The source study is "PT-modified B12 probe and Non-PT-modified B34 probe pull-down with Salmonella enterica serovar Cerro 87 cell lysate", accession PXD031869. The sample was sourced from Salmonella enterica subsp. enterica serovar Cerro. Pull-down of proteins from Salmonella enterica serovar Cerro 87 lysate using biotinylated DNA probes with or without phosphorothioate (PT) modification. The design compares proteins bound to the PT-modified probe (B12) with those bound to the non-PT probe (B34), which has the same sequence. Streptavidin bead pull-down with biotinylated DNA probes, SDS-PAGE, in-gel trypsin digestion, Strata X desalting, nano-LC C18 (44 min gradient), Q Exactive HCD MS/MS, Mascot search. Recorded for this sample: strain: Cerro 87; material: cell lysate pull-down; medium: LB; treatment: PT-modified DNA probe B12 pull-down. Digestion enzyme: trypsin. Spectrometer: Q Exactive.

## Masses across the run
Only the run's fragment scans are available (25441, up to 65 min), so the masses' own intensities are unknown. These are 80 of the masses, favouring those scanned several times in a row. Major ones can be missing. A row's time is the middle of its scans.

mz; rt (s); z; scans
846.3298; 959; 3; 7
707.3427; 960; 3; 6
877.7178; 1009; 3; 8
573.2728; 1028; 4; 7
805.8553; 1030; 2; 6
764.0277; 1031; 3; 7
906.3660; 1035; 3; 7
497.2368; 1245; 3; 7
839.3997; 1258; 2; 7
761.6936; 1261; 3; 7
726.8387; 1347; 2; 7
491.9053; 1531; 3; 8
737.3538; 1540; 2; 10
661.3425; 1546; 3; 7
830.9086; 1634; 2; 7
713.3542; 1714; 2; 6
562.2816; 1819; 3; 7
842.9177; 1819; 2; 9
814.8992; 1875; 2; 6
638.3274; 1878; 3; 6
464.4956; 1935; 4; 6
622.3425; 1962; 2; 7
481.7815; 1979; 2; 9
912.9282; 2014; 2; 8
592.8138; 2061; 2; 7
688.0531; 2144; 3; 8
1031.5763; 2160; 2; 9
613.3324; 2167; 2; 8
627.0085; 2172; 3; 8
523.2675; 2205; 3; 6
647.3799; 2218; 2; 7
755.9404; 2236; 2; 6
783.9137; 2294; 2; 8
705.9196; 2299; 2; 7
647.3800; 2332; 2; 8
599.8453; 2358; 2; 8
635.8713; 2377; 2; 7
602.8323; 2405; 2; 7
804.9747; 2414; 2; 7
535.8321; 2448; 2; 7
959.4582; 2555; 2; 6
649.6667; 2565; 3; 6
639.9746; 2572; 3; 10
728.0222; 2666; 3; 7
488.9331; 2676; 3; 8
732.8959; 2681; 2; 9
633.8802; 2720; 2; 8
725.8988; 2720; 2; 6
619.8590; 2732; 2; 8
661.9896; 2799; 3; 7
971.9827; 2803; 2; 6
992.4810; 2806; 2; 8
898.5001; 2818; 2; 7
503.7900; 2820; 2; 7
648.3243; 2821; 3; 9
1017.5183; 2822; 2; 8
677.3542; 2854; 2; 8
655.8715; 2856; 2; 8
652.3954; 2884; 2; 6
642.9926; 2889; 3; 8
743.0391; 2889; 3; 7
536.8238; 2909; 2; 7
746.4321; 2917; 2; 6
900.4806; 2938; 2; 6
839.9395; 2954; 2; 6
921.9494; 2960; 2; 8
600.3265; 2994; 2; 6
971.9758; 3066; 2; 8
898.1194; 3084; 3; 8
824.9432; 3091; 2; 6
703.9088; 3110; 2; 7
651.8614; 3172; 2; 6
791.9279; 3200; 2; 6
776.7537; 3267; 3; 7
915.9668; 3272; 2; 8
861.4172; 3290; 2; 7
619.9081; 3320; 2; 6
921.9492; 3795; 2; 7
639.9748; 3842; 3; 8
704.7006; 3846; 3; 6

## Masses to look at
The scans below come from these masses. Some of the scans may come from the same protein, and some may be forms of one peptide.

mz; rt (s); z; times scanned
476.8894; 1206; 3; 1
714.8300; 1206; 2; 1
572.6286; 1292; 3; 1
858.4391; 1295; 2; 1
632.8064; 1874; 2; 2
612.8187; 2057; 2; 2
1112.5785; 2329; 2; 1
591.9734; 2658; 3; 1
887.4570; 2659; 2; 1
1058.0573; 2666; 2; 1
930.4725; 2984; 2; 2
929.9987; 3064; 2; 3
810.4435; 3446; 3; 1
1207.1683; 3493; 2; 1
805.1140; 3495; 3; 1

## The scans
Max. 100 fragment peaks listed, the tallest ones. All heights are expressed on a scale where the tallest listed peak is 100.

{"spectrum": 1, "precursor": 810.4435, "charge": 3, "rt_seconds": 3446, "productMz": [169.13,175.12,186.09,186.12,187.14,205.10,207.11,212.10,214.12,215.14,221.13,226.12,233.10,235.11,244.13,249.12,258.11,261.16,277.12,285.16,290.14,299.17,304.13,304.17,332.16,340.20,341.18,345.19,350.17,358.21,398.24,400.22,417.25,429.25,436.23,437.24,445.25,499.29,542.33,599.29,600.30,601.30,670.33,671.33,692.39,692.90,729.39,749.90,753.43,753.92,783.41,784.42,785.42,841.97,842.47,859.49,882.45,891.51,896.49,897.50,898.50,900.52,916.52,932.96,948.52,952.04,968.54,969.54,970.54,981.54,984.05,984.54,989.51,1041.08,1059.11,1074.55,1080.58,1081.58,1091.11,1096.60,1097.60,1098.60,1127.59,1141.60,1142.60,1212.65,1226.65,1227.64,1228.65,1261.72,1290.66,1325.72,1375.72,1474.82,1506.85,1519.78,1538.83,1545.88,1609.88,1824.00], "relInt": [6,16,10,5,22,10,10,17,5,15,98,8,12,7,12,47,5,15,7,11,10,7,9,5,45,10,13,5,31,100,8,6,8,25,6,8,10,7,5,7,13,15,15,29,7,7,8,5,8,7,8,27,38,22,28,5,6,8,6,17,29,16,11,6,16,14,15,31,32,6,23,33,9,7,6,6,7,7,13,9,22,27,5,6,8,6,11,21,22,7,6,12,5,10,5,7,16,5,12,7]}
Call: TFTIANVIADLQRPTM(+15.99)VLAPNK
Match probability: 99%
Lower-ranked matches: none found
From: UvrABC system protein B (uvrB, Q8ZQQ4)
Labelled peaks: internal AN (186.09), internal NV-CO (186.12), internal TI-CO (187.14), internal PN (212.10), internal NV (214.12), internal TI (215.14), a2 (221.13), y2-NH3 (244.13), b2 (249.12), y2 (261.16), internal ANV (285.16), internal IAN (299.17), b3-H2O (332.16), y3-H2O (340.20), y3-NH3 (341.18), b3 (350.17), y3 (358.21), internal IANV (398.24), internal TIAN (400.22), y4 (429.25), y8(2+) (445.25), y5 (542.33), y12(2+) (692.39), y12(2+)+i (692.90), b7-H2O (729.39), y13(2+) (749.90), y14(2+) (785.42), y15(2+) (841.97), y15(2+)+i (842.47), y16(2+) (891.51), y17-CH4SO(2+) (916.52), y17(2+) (948.52), y18-CH4SO(2+) (952.04), y18(2+) (984.05), y18(2+)+i (984.54), y20-CH4SO(2+) (1059.11), y20(2+) (1091.11), b11-NH3 (1142.60), b17-CH4SO (1824.00)

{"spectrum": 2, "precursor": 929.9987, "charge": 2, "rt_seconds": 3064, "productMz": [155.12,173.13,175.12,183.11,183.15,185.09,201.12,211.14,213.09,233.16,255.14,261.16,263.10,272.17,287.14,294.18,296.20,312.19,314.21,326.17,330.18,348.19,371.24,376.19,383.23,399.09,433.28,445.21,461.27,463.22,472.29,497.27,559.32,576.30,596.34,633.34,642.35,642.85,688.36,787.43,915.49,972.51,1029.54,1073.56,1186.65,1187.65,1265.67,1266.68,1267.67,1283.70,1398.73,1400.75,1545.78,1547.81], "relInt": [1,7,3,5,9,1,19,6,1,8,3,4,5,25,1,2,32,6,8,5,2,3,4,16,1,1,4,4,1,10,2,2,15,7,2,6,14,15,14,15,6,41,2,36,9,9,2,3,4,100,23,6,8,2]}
Call: LSLFDPLTGQVESTVPR
Match probability: 99%
Lower-ranked matches: none found
From: UvrABC system protein B (uvrB, Q8ZQQ4)
Labelled peaks: a2 (173.13), y1 (175.12), b2-H2O (183.11), internal PL-CO (183.15), internal DP-CO (185.09), b2 (201.12), internal PL (211.14), internal DP (213.09), internal LF-CO (233.16), y2-NH3 (255.14), internal LF (261.16), internal FD (263.10), y2 (272.17), internal TGQ (287.14), internal PLT-H2O (294.18), b3-H2O (296.20), internal PLT (312.19), b3 (314.21), internal DPL (326.17), internal SLF-H2O (330.18), internal SLF (348.19), y3 (371.24), internal LFD (376.19), a4 (433.28), b4 (461.27), internal SLFD (463.22), y4 (472.29), internal PLTGQ (497.27), y5 (559.32), b5 (576.30), internal PLTGQV (596.34), y12-H2O(2+) (633.34), y12(2+) (642.35), y12(2+)+i (642.85), y6 (688.36), y7 (787.43), y8 (915.49), y9 (972.51), y10 (1073.56), y11 (1186.65), y11+i (1187.65), y12-H2O (1265.67), y12-NH3 (1266.68), y12 (1283.70), y13 (1398.73), y14 (1545.78)

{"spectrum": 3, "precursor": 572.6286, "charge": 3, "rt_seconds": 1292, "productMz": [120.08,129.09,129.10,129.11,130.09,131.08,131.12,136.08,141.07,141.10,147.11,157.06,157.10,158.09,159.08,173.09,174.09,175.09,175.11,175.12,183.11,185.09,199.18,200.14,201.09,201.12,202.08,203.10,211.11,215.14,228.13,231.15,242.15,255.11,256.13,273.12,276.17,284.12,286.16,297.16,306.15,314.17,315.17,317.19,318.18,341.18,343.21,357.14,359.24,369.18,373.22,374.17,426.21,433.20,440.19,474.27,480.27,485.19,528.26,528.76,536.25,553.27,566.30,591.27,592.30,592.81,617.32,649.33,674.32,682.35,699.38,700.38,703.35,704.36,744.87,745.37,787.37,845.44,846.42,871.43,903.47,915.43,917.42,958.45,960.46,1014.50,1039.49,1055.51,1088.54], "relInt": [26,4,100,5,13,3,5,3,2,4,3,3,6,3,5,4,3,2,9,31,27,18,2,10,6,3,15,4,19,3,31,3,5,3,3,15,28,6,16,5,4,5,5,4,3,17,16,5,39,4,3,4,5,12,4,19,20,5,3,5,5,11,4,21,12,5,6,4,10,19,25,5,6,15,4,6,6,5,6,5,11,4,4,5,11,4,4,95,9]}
Call: LNSAFKPSGDQPDAIR
Match probability: 99%
Lower-ranked matches: none found
From: UvrABC system protein B (uvrB, Q8ZQQ4)
Labelled peaks: F immonium (120.08), internal SA-CO (131.08), internal SA-H2O (141.07), internal PS-CO (157.10), y1-NH3 (158.09), internal SA (159.08), internal NS-CO (174.09), y1 (175.12), internal PS (185.09), a2 (200.14), internal NS (202.08), b2-NH3 (211.11), b2 (228.13), internal NSA-H2O (255.11), internal NSA (273.12), internal FK (276.17), internal PDA (284.12), y5(2+) (286.16), b3-H2O (297.16), internal SAF (306.15), b3 (315.17), y6-H2O(2+) (341.18), internal PSGD (357.14), y3 (359.24), b4-NH3 (369.18), internal FKP (373.22), y4 (474.27), internal PSGDQ (485.19), y10(2+) (528.26), y11(2+) (592.30), y6-NH3 (682.35), y6 (699.38), y14(2+) (744.87), y14(2+)+i (745.37), b8 (845.44), y8 (871.43), y9 (958.45), y10 (1055.51)
Apparently also in the isolation window: SSQHIYAQVISADGNK/3 at m/z 573.29, with y1 (147.11), y3 (318.18), y4 (433.20), b4 (440.19), b5 (553.27), y6 (591.27), y7 (704.36), b7 (787.37), b8 (915.43), b9 (1014.50)

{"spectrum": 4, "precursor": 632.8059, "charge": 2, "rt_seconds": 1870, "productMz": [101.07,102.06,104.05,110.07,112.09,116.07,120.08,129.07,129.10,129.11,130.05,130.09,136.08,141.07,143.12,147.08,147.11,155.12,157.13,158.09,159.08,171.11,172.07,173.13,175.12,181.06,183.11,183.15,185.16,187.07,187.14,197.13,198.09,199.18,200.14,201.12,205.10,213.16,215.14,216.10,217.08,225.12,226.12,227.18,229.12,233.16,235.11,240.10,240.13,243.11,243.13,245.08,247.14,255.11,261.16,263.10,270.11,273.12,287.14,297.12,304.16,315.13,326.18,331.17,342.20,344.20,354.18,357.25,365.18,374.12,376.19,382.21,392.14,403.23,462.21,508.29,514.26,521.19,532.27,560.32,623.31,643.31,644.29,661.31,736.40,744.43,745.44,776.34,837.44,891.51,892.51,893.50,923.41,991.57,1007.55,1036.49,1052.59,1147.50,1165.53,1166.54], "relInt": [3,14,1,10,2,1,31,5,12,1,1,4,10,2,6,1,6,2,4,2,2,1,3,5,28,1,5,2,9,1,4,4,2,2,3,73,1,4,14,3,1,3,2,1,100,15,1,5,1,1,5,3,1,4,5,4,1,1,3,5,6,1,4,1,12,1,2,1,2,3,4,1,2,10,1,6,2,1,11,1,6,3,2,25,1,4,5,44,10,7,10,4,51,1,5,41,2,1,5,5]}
Call: VELFDEEVER
Match probability: 99%
Lower-ranked matches: none found
From: UvrABC system protein B (uvrB, Q8ZQQ4)
Labelled peaks: E immonium (102.06), R-NH3 immonium (112.09), F immonium (120.08), R immonium (129.11), y1-NH3 (158.09), y1 (175.12), a2 (201.12), internal EL-CO (215.14), internal DE-CO (217.08), internal EL-H2O (225.12), b2 (229.12), internal LF-CO (233.16), internal FD-CO (235.11), internal EL (243.13), internal DE (245.08), internal LF (261.16), internal FD (263.10), y2-NH3 (287.14), y2 (304.16), b3 (342.20), internal DEE (374.12), internal LFD (376.19), internal FDE (392.14), y3 (403.23), y7(2+) (462.21), y4-H2O (514.26), internal FDEE (521.19), y4 (532.27), y5-H2O (643.31), y5-NH3 (644.29), y5 (661.31), y6 (776.34), y7 (923.41), y8 (1036.49), y9 (1165.53), y9+i (1166.54)

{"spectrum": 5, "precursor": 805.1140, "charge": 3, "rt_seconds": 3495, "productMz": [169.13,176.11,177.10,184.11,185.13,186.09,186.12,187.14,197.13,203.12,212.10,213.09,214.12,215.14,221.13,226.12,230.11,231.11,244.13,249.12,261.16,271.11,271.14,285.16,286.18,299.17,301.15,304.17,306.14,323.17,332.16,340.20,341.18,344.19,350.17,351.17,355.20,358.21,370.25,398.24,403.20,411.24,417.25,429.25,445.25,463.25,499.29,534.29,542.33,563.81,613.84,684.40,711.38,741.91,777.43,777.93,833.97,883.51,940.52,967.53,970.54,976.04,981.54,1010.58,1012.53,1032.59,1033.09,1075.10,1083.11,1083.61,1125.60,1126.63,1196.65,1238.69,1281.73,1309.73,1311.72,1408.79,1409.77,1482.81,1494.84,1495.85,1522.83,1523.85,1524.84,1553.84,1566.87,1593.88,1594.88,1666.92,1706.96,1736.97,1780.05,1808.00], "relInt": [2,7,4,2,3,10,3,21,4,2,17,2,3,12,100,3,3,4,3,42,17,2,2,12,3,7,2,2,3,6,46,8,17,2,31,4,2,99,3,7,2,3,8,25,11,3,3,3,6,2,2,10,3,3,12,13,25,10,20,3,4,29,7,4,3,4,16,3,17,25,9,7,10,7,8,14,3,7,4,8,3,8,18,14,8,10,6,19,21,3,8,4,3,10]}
Relative to scan 1, this peptide measures about 15.99 Da lighter. The peaks in common include that scan's b2, b3, y2, y3, y4 and y5. Moved by the same mass, divided by the ion's charge: that scan's y12(2+) to 684.40, y13(2+) to 741.91, y14(2+) to 777.43, y15(2+) to 833.97, y16(2+) to 883.51.
Call: TFTIANVIADLQRPTMVLAPNK
Match probability: 99%
Lower-ranked matches: none found
From: UvrABC system protein B (uvrB, Q8ZQQ4)
Labelled peaks: internal PN-CO (184.11), internal IA (185.13), internal AN (186.09), internal NV-CO (186.12), internal TI-CO (187.14), internal TI-H2O (197.13), internal PN (212.10), internal NV (214.12), internal TI (215.14), a2 (221.13), b2-H2O (231.11), y2-NH3 (244.13), b2 (249.12), y2 (261.16), internal ANV (285.16), internal TIA (286.18), internal IAN (299.17), b3-H2O (332.16), y3-H2O (340.20), y3-NH3 (341.18), b3 (350.17), y3 (358.21), internal IANV (398.24), y4-H2O (411.24), y4 (429.25), b4-H2O (445.25), b4 (463.25), b5 (534.29), y5 (542.33), y12(2+) (684.40), y13(2+) (741.91), y14(2+) (777.43), y14(2+)+i (777.93), y15(2+) (833.97), y16(2+) (883.51), y17(2+) (940.52), y18-NH3(2+) (967.53), y9 (970.54), y18(2+) (976.04), y19(2+) (1032.59), y20(2+) (1083.11), y20(2+)+i (1083.61), b21-NH3(2+) (1125.60), y10 (1126.63), y13 (1482.81), b14-H2O (1522.83), y14 (1553.84), y15 (1666.92)

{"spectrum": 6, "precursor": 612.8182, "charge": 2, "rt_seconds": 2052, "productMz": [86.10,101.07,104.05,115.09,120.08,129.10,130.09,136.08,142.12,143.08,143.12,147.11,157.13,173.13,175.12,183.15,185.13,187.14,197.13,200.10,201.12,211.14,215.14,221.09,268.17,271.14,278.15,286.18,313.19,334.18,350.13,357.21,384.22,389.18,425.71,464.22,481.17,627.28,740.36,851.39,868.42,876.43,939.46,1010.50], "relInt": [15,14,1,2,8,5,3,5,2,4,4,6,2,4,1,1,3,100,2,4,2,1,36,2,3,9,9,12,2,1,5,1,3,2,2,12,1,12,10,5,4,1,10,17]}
Call: TLAAQLYGEMK
Match probability: 99%
Lower-ranked matches: none found
From: UvrABC system protein B (uvrB, Q8ZQQ4)
Labelled peaks: L/I immonium (86.10), Q immonium (101.07), M immonium (104.05), internal AA-CO (115.09), y1-H2O (129.10), y1-NH3 (130.09), Y immonium (136.08), internal AA (143.08), y1 (147.11), internal LA-CO (157.13), internal LA (185.13), a2 (187.14), b2-H2O (197.13), internal AQ (200.10), b2 (215.14), internal YG (221.09), b3-H2O (268.17), internal AAQ (271.14), y2 (278.15), b3 (286.18), internal AQL (313.19), internal LYG (334.18), internal YGE (350.13), b4 (357.21), internal LAAQ (384.22), y3-H2O (389.18), y7-H2O(2+) (425.71), y4 (464.22), internal YGEM (481.17), y5 (627.28), y6 (740.36), y7-NH3 (851.39), y7 (868.42), y8 (939.46), y9 (1010.50)

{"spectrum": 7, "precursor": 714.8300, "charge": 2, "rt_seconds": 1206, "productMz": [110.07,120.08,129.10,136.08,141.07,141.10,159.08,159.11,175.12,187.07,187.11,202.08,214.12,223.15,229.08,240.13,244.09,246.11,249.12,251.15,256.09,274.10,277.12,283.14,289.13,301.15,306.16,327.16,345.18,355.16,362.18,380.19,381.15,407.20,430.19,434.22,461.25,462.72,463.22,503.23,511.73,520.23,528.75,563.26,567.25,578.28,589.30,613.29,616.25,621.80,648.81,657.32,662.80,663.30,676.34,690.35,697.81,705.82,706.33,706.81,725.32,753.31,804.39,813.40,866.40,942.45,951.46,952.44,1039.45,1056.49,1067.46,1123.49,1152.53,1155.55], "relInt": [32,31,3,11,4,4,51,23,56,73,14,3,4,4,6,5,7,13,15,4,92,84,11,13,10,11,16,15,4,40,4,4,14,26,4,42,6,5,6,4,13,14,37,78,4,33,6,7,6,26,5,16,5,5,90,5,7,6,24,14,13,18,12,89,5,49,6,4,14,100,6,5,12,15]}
Call: DASVNEHIEQMR
Match probability: 99%
Lower-ranked matches: none found
From: UvrABC system protein B (uvrB, Q8ZQQ4)
Labelled peaks: H immonium (110.07), a2 (159.08), internal SV-CO (159.11), y1 (175.12), b2 (187.07), internal SV (187.11), internal VN (214.12), internal HI-CO (223.15), internal NE (244.09), a3 (246.11), internal HI (251.15), b3-H2O (256.09), b3 (274.10), internal SVN-H2O (283.14), y2-NH3 (289.13), internal SVN (301.15), y2 (306.16), b4-H2O (355.16), internal EHI-H2O (362.18), internal EHI (380.19), internal NEH (381.15), y6(2+) (407.20), internal SVNE (430.19), y3 (434.22), y7-H2O(2+) (462.72), y7-H2O(2+)+i (463.22), y8-NH3(2+) (520.23), y8(2+) (528.75), y4 (563.26), y9(2+) (578.28), y10-NH3(2+) (613.29), b6 (616.25), y10(2+) (621.80), y11(2+) (657.32), y5 (676.34), prec-H2O(2+) (705.82), a7 (725.32), b7 (753.31), y6 (813.40), b8 (866.40), y7 (942.45), y8 (1056.49), y9 (1155.55)

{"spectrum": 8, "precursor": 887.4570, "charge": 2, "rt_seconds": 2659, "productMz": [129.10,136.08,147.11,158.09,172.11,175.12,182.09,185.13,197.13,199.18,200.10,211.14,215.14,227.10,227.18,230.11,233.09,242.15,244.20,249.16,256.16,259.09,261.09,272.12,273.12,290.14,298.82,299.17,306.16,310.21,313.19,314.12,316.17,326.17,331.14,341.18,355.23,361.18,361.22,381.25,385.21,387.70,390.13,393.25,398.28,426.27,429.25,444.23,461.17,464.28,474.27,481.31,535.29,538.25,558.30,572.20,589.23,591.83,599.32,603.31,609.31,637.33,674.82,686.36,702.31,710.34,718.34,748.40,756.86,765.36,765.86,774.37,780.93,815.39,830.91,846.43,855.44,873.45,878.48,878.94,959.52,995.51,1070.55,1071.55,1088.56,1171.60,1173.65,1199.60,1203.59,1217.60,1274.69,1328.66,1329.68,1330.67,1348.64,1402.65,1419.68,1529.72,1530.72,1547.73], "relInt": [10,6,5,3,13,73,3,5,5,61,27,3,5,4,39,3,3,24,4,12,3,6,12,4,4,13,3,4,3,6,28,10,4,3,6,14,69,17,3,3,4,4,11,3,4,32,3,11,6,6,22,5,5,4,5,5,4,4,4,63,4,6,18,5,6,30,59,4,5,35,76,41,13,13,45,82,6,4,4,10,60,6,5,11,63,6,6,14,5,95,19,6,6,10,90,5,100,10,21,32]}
Call: ILQAMEEIKDELADR
Match probability: 99%
Lower-ranked matches: none found
From: UvrABC system protein B (uvrB, Q8ZQQ4)
Labelled peaks: y1-NH3 (158.09), internal QA-CO (172.11), y1 (175.12), internal LA (185.13), a2 (199.18), internal QA (200.10), b2 (227.18), internal ME-CO (233.09), internal LQ (242.15), internal EE (259.09), internal ME (261.09), y2-NH3 (273.12), y2 (290.14), internal LQA (313.19), internal QAM (331.14), b3 (355.23), y3 (361.18), internal MEE (390.13), a4 (398.28), b4 (426.27), internal LQAM (444.23), internal AMEE (461.17), y4 (474.27), y5 (603.31), y10(2+) (609.31), y11(2+) (674.82), b6 (686.36), y12(2+) (710.34), y6 (718.34), y13-H2O(2+) (765.36), y13-NH3(2+) (765.86), y13(2+) (774.37), b7 (815.39), y14(2+) (830.91), y7 (846.43), prec-NH3(2+) (878.94), y8 (959.52), y9-H2O (1070.55), y9 (1088.56), b10 (1171.60), y10-H2O (1199.60), y10 (1217.60), y11 (1348.64), y12-NH3 (1402.65), y12 (1419.68), y13-H2O (1529.72), y13-NH3 (1530.72), y13 (1547.73)

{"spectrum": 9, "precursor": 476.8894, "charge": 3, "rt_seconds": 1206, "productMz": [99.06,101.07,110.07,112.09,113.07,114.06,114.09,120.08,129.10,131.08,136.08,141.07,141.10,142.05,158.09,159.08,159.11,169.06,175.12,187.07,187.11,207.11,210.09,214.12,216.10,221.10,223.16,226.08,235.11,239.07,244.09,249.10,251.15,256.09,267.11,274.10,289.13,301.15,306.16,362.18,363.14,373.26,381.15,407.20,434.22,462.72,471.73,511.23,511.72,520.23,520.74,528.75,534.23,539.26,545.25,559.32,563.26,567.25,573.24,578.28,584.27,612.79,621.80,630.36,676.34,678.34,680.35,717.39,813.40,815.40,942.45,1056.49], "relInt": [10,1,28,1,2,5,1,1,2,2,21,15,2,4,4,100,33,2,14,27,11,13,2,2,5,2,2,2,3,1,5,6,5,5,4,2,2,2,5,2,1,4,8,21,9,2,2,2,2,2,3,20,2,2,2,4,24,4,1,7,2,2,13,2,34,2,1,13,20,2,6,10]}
The same neutral mass as scan 7, at another charge and at about the same time. The peaks in common include scan 7's y5, y6, y6(2+), y7, y8, y8(2+), y9(2+) and y10(2+).
Call: DASVNEHIEQMR
Match probability: 99%
Lower-ranked matches: none found
From: UvrABC system protein B (uvrB, Q8ZQQ4)
Labelled peaks: Q immonium (101.07), H immonium (110.07), R-NH3 immonium (112.09), y1-NH3 (158.09), a2 (159.08), internal SV-CO (159.11), b2-H2O (169.06), y1 (175.12), b2 (187.07), internal SV (187.11), internal VN (214.12), internal NE-CO (216.10), internal HI-CO (223.16), internal NE-H2O (226.08), internal NE (244.09), internal EH-H2O (249.10), internal HI (251.15), b3-H2O (256.09), internal EH (267.11), b3 (274.10), y2-NH3 (289.13), internal SVN (301.15), y2 (306.16), internal NEH-H2O (363.14), internal NEH (381.15), y6(2+) (407.20), y3 (434.22), y7-H2O(2+) (462.72), y7(2+) (471.73), y8-NH3(2+) (520.23), y8(2+) (528.75), y4-H2O (545.25), y4 (563.26), y9(2+) (578.28), y10(2+) (621.80), y5 (676.34), y6 (813.40), y7 (942.45), y8 (1056.49)

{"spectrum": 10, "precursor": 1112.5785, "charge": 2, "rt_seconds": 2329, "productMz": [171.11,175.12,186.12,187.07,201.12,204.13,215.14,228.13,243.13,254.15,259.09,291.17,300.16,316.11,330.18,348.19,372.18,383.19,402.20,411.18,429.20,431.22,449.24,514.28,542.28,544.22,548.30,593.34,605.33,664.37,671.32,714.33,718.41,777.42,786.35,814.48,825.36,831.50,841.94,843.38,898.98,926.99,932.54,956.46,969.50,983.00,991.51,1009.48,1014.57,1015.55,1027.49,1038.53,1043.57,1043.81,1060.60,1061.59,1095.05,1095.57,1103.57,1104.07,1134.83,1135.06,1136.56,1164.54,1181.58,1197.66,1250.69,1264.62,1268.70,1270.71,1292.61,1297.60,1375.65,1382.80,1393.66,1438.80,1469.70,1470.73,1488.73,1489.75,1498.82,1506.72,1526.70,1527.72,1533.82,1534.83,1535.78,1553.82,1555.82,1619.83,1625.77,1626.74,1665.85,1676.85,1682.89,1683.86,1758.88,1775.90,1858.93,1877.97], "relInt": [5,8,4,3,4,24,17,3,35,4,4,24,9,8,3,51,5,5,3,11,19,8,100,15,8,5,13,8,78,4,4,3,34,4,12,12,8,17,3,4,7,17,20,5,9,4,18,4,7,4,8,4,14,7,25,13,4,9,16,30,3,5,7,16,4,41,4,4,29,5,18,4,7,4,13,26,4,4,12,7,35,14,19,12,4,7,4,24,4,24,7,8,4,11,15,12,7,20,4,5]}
Call: LEEGLEDGLAHQTLLGVTGSGK
Match probability: 99%
Lower-ranked matches: none found
From: UvrABC system protein B (uvrB, Q8ZQQ4)
Labelled peaks: internal GL (171.11), y2-H2O (186.12), internal EG (187.07), internal VT (201.12), y2 (204.13), a2 (215.14), b2 (243.13), internal EE (259.09), y3 (291.17), internal EGL (300.16), internal EEG (316.11), y4-H2O (330.18), y4 (348.19), b3 (372.18), b4-H2O (411.18), b4 (429.20), y5-H2O (431.22), y5 (449.24), a5 (514.28), b5 (542.28), y6 (548.30), y7 (605.33), b6 (671.32), y8 (718.41), y16(2+) (777.42), b7 (786.35), b8-H2O (825.36), y9 (831.50), y17(2+) (841.94), b8 (843.38), y19(2+) (926.99), y10 (932.54), b9 (956.46), y20-NH3(2+) (983.00), y20(2+) (991.51), b10-H2O (1009.48), b10 (1027.49), y11-NH3 (1043.57), y11 (1060.60), prec-H2O(2+) (1103.57), prec-NH3(2+) (1104.07), a11 (1136.56), b11 (1164.54), y12 (1197.66), y13-H2O (1250.69), a12 (1264.62), y13 (1268.70), b12 (1292.61), b13-H2O (1375.65), b13 (1393.66), y15 (1438.80), b14-H2O (1488.73), y16 (1553.82), b15 (1619.83), y17-NH3 (1665.85), b16 (1676.85), y17 (1682.89), b17-NH3 (1758.88), b17 (1775.90)

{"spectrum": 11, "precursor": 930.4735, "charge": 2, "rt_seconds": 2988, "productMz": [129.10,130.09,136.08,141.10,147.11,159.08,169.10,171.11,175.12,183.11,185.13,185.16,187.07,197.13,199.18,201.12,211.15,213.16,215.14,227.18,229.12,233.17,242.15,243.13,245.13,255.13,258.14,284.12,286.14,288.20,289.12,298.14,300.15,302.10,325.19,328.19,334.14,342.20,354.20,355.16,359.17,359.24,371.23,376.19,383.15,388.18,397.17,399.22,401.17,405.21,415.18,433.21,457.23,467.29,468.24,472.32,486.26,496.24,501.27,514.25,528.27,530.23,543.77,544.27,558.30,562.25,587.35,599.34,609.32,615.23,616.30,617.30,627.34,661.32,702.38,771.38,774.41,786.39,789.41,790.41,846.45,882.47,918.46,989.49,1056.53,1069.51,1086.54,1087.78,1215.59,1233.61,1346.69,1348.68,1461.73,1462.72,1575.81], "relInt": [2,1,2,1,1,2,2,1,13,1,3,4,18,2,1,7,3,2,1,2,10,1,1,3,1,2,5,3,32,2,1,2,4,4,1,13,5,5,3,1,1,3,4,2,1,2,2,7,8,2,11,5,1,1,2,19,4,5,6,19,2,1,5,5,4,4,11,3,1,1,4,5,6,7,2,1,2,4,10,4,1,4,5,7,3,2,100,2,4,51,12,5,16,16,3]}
Call: GEVIDIFPAESDDIALR
Match probability: 99%
Lower-ranked matches: none found
From: UvrABC system protein B (uvrB, Q8ZQQ4)
Labelled peaks: internal PA-CO (141.10), a2 (159.08), internal PA (169.10), y1 (175.12), internal IA (185.13), internal VI-CO (185.16), b2 (187.07), internal EV-CO (201.12), internal VI (213.16), internal EV (229.12), internal FP (245.13), a3 (258.14), b3 (286.14), y2 (288.20), internal PAE (298.14), internal DIA (300.15), internal VID (328.19), internal EVI (342.20), y3 (359.24), a4 (371.23), internal DIF (376.19), b4 (399.22), internal DDIA (415.18), internal EVID (457.23), y4 (472.32), a5 (486.26), b5-H2O (496.24), b5 (514.25), y10(2+) (543.77), y10(2+)+i (544.27), y5 (587.35), a6 (599.34), b6-H2O (609.32), internal PAESDD (615.23), y11(2+) (617.30), b6 (627.34), y6 (702.38), b7 (774.41), y7 (789.41), y8 (918.46), y9 (989.49), y10-NH3 (1069.51), y10 (1086.54), y11-H2O (1215.59), y11 (1233.61), y12 (1346.69), y13 (1461.73), y13+i (1462.72)

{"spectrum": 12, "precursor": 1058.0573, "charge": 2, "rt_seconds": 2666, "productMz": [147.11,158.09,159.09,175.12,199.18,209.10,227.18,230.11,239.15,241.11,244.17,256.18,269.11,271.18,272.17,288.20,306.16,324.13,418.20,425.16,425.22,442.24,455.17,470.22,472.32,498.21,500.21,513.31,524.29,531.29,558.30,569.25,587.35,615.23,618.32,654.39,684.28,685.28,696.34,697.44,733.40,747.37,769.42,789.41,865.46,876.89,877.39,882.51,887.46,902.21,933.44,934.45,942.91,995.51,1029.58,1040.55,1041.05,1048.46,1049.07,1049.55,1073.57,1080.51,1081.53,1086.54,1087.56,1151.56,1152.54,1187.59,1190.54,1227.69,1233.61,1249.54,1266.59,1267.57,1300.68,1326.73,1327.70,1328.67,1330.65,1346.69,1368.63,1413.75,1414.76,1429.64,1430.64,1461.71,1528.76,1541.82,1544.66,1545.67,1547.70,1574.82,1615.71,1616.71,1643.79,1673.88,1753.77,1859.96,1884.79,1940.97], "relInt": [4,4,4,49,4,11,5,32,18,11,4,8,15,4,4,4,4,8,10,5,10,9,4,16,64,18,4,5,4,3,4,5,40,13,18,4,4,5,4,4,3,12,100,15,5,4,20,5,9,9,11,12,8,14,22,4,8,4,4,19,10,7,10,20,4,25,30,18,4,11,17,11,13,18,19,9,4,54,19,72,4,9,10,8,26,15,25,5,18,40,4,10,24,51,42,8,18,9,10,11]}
Against scan 11, this peptide measures about 255.17 Da heavier. Shared peaks include that scan's y2, y4, y5, y7, y10, y11, y12 and y13. Moved by the same mass: scan 11's b2 to 442.24 (b4 here), b4 to 654.39 (b6 here), b5 to 769.42 (b7 here), b6 to 882.51 (b8 here), b7 to 1029.58 (b9 here).
Call: VRGEVIDIFPAESDDIALR
Match probability: 99%
Lower-ranked matches: none found
From: UvrABC system protein B (uvrB, Q8ZQQ4)
Labelled peaks: y1-NH3 (158.09), y1 (175.12), b2-NH3 (239.15), b2 (256.18), y2-NH3 (271.18), y2 (288.20), b4-NH3 (425.22), b4 (442.24), y4 (472.32), b5-NH3 (524.29), y5 (587.35), internal PAESDD (615.23), b6 (654.39), b7 (769.42), y7 (789.41), b8 (882.51), b9 (1029.58), prec-NH3(2+) (1049.55), y10 (1086.54), y11 (1233.61), y12-H2O (1328.67), y12 (1346.69), b13 (1413.75), b13+i (1414.76), y13 (1461.71), b14 (1528.76), y14 (1574.82), b15 (1643.79), y15 (1673.88), y17 (1859.96)

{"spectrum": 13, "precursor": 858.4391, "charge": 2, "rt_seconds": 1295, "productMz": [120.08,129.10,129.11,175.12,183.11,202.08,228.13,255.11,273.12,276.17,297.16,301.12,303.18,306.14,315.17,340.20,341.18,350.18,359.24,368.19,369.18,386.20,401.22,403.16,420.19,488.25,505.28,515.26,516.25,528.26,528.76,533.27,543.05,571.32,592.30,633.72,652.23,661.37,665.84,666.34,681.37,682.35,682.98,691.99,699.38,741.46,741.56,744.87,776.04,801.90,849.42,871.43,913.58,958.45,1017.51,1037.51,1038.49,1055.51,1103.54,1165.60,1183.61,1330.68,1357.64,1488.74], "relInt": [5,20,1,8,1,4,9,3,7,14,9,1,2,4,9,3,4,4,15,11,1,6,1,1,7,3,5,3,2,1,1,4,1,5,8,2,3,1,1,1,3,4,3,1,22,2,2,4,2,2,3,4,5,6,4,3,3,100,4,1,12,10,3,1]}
The same neutral mass as scan 3, in a different charge state and at about the same time. Recurring here: that scan's y3, y6, y8, y9, y10, y10(2+), y11(2+) and y14(2+).
Call: LNSAFKPSGDQPDAIR
Match probability: 99%
Lower-ranked matches: none found
From: UvrABC system protein B (uvrB, Q8ZQQ4)
Labelled peaks: F immonium (120.08), y1 (175.12), internal NS (202.08), b2 (228.13), internal NSA-H2O (255.11), internal NSA (273.12), internal FK (276.17), b3-H2O (297.16), internal GDQ (301.12), internal SAF (306.14), b3 (315.17), y3 (359.24), b4-H2O (368.19), b4-NH3 (369.18), b4 (386.20), internal NSAF (420.19), a5 (505.28), b5-H2O (515.26), b5-NH3 (516.25), y10(2+) (528.26), y10(2+)+i (528.76), b5 (533.27), y5 (571.32), y11(2+) (592.30), b6 (661.37), y12(2+) (665.84), y12(2+)+i (666.34), y6-H2O (681.37), y6-NH3 (682.35), y6 (699.38), y14(2+) (744.87), y15(2+) (801.90), y8 (871.43), y9 (958.45), b10 (1017.51), y10-NH3 (1038.49), y10 (1055.51), y11-H2O (1165.60), y11 (1183.61), y12 (1330.68), b13 (1357.64), y14 (1488.74)

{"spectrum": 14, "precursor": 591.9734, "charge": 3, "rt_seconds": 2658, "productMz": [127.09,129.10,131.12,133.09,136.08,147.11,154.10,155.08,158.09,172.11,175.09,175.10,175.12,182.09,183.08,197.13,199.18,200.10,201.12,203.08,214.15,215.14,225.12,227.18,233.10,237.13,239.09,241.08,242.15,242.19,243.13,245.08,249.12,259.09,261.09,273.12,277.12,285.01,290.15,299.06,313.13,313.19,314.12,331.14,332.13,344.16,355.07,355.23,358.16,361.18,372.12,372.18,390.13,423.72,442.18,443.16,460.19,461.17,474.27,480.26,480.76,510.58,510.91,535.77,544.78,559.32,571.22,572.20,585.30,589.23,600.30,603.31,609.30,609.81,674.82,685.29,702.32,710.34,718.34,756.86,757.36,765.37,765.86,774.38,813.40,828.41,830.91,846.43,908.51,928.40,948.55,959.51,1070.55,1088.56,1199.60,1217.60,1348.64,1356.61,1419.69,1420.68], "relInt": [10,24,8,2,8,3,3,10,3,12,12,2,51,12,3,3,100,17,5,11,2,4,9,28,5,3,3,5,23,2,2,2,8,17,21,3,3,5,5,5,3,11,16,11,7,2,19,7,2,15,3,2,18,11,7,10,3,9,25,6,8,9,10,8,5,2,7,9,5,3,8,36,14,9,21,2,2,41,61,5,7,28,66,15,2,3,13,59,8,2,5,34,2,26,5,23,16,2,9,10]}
Same neutral mass as scan 8, in a different charge state and at about the same time. The peaks in common include that scan's y9, y10, y11, y11(2+), y12, y12(2+), y13(2+) and y14(2+).
Call: ILQAMEEIKDELADR
Match probability: 99%
Lower-ranked matches: none found
From: UvrABC system protein B (uvrB, Q8ZQQ4)
Labelled peaks: y1-NH3 (158.09), internal QA-CO (172.11), internal AM-CO (175.09), y1 (175.12), a2 (199.18), internal QA (200.10), internal AM (203.08), internal LQ-CO (214.15), internal EI-CO (215.14), internal EI-H2O (225.12), b2 (227.18), internal ME-CO (233.10), internal EE-H2O (241.08), internal LQ (242.15), internal IK (242.19), internal EI (243.13), internal DE (245.08), internal EE (259.09), internal ME (261.09), y2-NH3 (273.12), y2 (290.15), internal LQA (313.19), internal AME-H2O (314.12), internal QAM (331.14), internal AME (332.13), y3-NH3 (344.16), b3 (355.23), internal DEL (358.16), y3 (361.18), internal MEE-H2O (372.12), internal EEI (372.18), internal MEE (390.13), y7(2+) (423.72), internal QAME (460.19), internal AMEE (461.17), y4 (474.27), y8(2+) (480.26), y9-H2O(2+) (535.77), y9(2+) (544.78), y5-H2O (585.30), y10-H2O(2+) (600.30), y5 (603.31), y11(2+) (674.82), y12(2+) (710.34), y6 (718.34), y13-H2O(2+) (765.37), y13-NH3(2+) (765.86), y13(2+) (774.38), y14(2+) (830.91), y7 (846.43), y8 (959.51), y9-H2O (1070.55), y9 (1088.56), y10-H2O (1199.60), y10 (1217.60), y11 (1348.64), y12 (1419.69)

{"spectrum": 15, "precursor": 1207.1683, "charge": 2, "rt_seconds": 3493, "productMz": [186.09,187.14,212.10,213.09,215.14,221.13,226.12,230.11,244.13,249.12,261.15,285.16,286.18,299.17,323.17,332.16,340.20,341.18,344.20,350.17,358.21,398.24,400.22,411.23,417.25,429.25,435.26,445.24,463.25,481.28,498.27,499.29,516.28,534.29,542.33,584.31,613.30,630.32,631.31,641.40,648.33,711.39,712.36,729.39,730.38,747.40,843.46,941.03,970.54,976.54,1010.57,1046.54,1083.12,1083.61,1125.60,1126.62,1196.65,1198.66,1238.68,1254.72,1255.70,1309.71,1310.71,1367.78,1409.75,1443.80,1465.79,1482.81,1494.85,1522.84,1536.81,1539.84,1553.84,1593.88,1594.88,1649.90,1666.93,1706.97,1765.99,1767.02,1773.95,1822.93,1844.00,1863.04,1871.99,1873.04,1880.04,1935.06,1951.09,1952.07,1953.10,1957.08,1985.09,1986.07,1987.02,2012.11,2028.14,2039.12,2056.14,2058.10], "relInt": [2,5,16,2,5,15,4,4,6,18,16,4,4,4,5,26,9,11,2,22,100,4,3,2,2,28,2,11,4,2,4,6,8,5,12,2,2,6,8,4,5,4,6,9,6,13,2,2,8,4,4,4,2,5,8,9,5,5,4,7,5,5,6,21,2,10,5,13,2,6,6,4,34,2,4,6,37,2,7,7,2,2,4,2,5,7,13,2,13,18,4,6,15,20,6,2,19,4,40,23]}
Same neutral mass as scan 5, in a different charge state and at about the same time. Recurring here: that scan's y4, y5, y9, y10, y13, y14, y15 and y20(2+).
Call: TFTIANVIADLQRPTMVLAPNK
Match probability: 99%
Lower-ranked matches: none found
From: UvrABC system protein B (uvrB, Q8ZQQ4)
Labelled peaks: internal AN (186.09), internal TI-CO (187.14), internal PN (212.10), internal TI (215.14), a2 (221.13), y2-NH3 (244.13), b2 (249.12), y2 (261.15), internal ANV (285.16), internal TIA (286.18), internal IAN (299.17), b3-H2O (332.16), y3-H2O (340.20), y3-NH3 (341.18), b3 (350.17), y3 (358.21), internal IANV (398.24), internal TIAN (400.22), y4-H2O (411.23), y4 (429.25), a4 (435.26), b4-H2O (445.24), b4 (463.25), b5-H2O (516.28), b5 (534.29), y5 (542.33), b6-H2O (630.32), b6-NH3 (631.31), y6 (641.40), b6 (648.33), b7-H2O (729.39), b7-NH3 (730.38), b7 (747.40), b8-NH3 (843.46), y9 (970.54), b10 (1046.54), y20(2+) (1083.12), y20(2+)+i (1083.61), b21-NH3(2+) (1125.60), y10 (1126.62), prec-NH3(2+) (1198.66), y11 (1254.72), y12 (1367.78), b13 (1443.80), y13-NH3 (1465.79), y13 (1482.81), b14-H2O (1522.84), y14-NH3 (1536.81), y14 (1553.84), y15-NH3 (1649.90), y15 (1666.93), y16 (1765.99), a17 (1844.00), y17-NH3 (1863.04), b17 (1871.99), y17 (1880.04), y18 (1951.09), b18 (1985.09), a19 (2028.14), b19-NH3 (2039.12), b19 (2056.14)

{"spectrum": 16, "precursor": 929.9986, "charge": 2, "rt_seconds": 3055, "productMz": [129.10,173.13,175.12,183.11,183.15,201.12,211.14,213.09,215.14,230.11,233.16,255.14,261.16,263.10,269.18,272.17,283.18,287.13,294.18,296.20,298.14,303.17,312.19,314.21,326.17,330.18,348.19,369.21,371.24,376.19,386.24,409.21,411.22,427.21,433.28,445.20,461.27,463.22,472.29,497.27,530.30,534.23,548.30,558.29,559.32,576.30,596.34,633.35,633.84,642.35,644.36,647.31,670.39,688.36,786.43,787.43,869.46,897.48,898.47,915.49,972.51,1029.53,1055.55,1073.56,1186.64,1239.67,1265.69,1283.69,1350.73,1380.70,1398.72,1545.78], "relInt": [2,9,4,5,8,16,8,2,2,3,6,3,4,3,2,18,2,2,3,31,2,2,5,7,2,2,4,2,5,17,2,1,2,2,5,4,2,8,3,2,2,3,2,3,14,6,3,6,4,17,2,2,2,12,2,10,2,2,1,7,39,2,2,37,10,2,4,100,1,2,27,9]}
Same precursor as scan 2 and at about the same time. Shared peaks include that scan's y8, y9, y10, y11, y12, y12(2+), y13 and y14.
Call: LSLFDPLTGQVESTVPR
Match probability: 99%
Lower-ranked matches: none found
From: UvrABC system protein B (uvrB, Q8ZQQ4)
Labelled peaks: a2 (173.13), y1 (175.12), b2-H2O (183.11), internal PL-CO (183.15), b2 (201.12), internal PL (211.14), internal DP (213.09), internal LT (215.14), internal LF-CO (233.16), y2-NH3 (255.14), internal LF (261.16), internal FD (263.10), y2 (272.17), internal TGQ (287.13), internal PLT-H2O (294.18), b3-H2O (296.20), internal PLT (312.19), b3 (314.21), internal DPL (326.17), internal SLF-H2O (330.18), internal SLF (348.19), internal PLTG (369.21), y3 (371.24), internal LFD (376.19), a4 (433.28), b4 (461.27), internal SLFD (463.22), y4 (472.29), internal PLTGQ (497.27), a5 (548.30), b5-H2O (558.29), y5 (559.32), b5 (576.30), internal PLTGQV (596.34), y12-H2O(2+) (633.35), y12-NH3(2+) (633.84), y12(2+) (642.35), y6 (688.36), b7 (786.43), y7 (787.43), y8-H2O (897.48), y8 (915.49), y9 (972.51), b10-NH3 (1055.55), y10 (1073.56), y11 (1186.64), y12-H2O (1265.69), y12 (1283.69), y13-H2O (1380.70), y13 (1398.72), y14 (1545.78)

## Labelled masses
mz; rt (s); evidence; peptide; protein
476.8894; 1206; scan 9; DASVNEHIEQMR; uvrB
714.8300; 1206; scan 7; DASVNEHIEQMR; uvrB
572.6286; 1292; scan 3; LNSAFKPSGDQPDAIR; uvrB
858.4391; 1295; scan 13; LNSAFKPSGDQPDAIR; uvrB
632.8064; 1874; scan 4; VELFDEEVER; uvrB
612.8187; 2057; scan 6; TLAAQLYGEMK; uvrB
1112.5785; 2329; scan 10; LEEGLEDGLAHQTLLGVTGSGK; uvrB
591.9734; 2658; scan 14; ILQAMEEIKDELADR; uvrB
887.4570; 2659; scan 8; ILQAMEEIKDELADR; uvrB
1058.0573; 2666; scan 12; VRGEVIDIFPAESDDIALR; uvrB
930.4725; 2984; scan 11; GEVIDIFPAESDDIALR; uvrB
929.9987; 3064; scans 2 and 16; LSLFDPLTGQVESTVPR; uvrB
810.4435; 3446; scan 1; TFTIANVIADLQRPTM(+15.99)VLAPNK; uvrB
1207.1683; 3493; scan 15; TFTIANVIADLQRPTMVLAPNK; uvrB
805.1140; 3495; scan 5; TFTIANVIADLQRPTMVLAPNK; uvrB

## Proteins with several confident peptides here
- Scans 1, 2, 3, 4, 5, 6, 7, 8, 9, 10, 11, 12, 13, 14, 15 and 16: 10 peptides of UvrABC system protein B (uvrB, Q8ZQQ4). These scans cover residues 7-22, 24-78, 112-123, 195-240 and 256-270 of its 673 residues.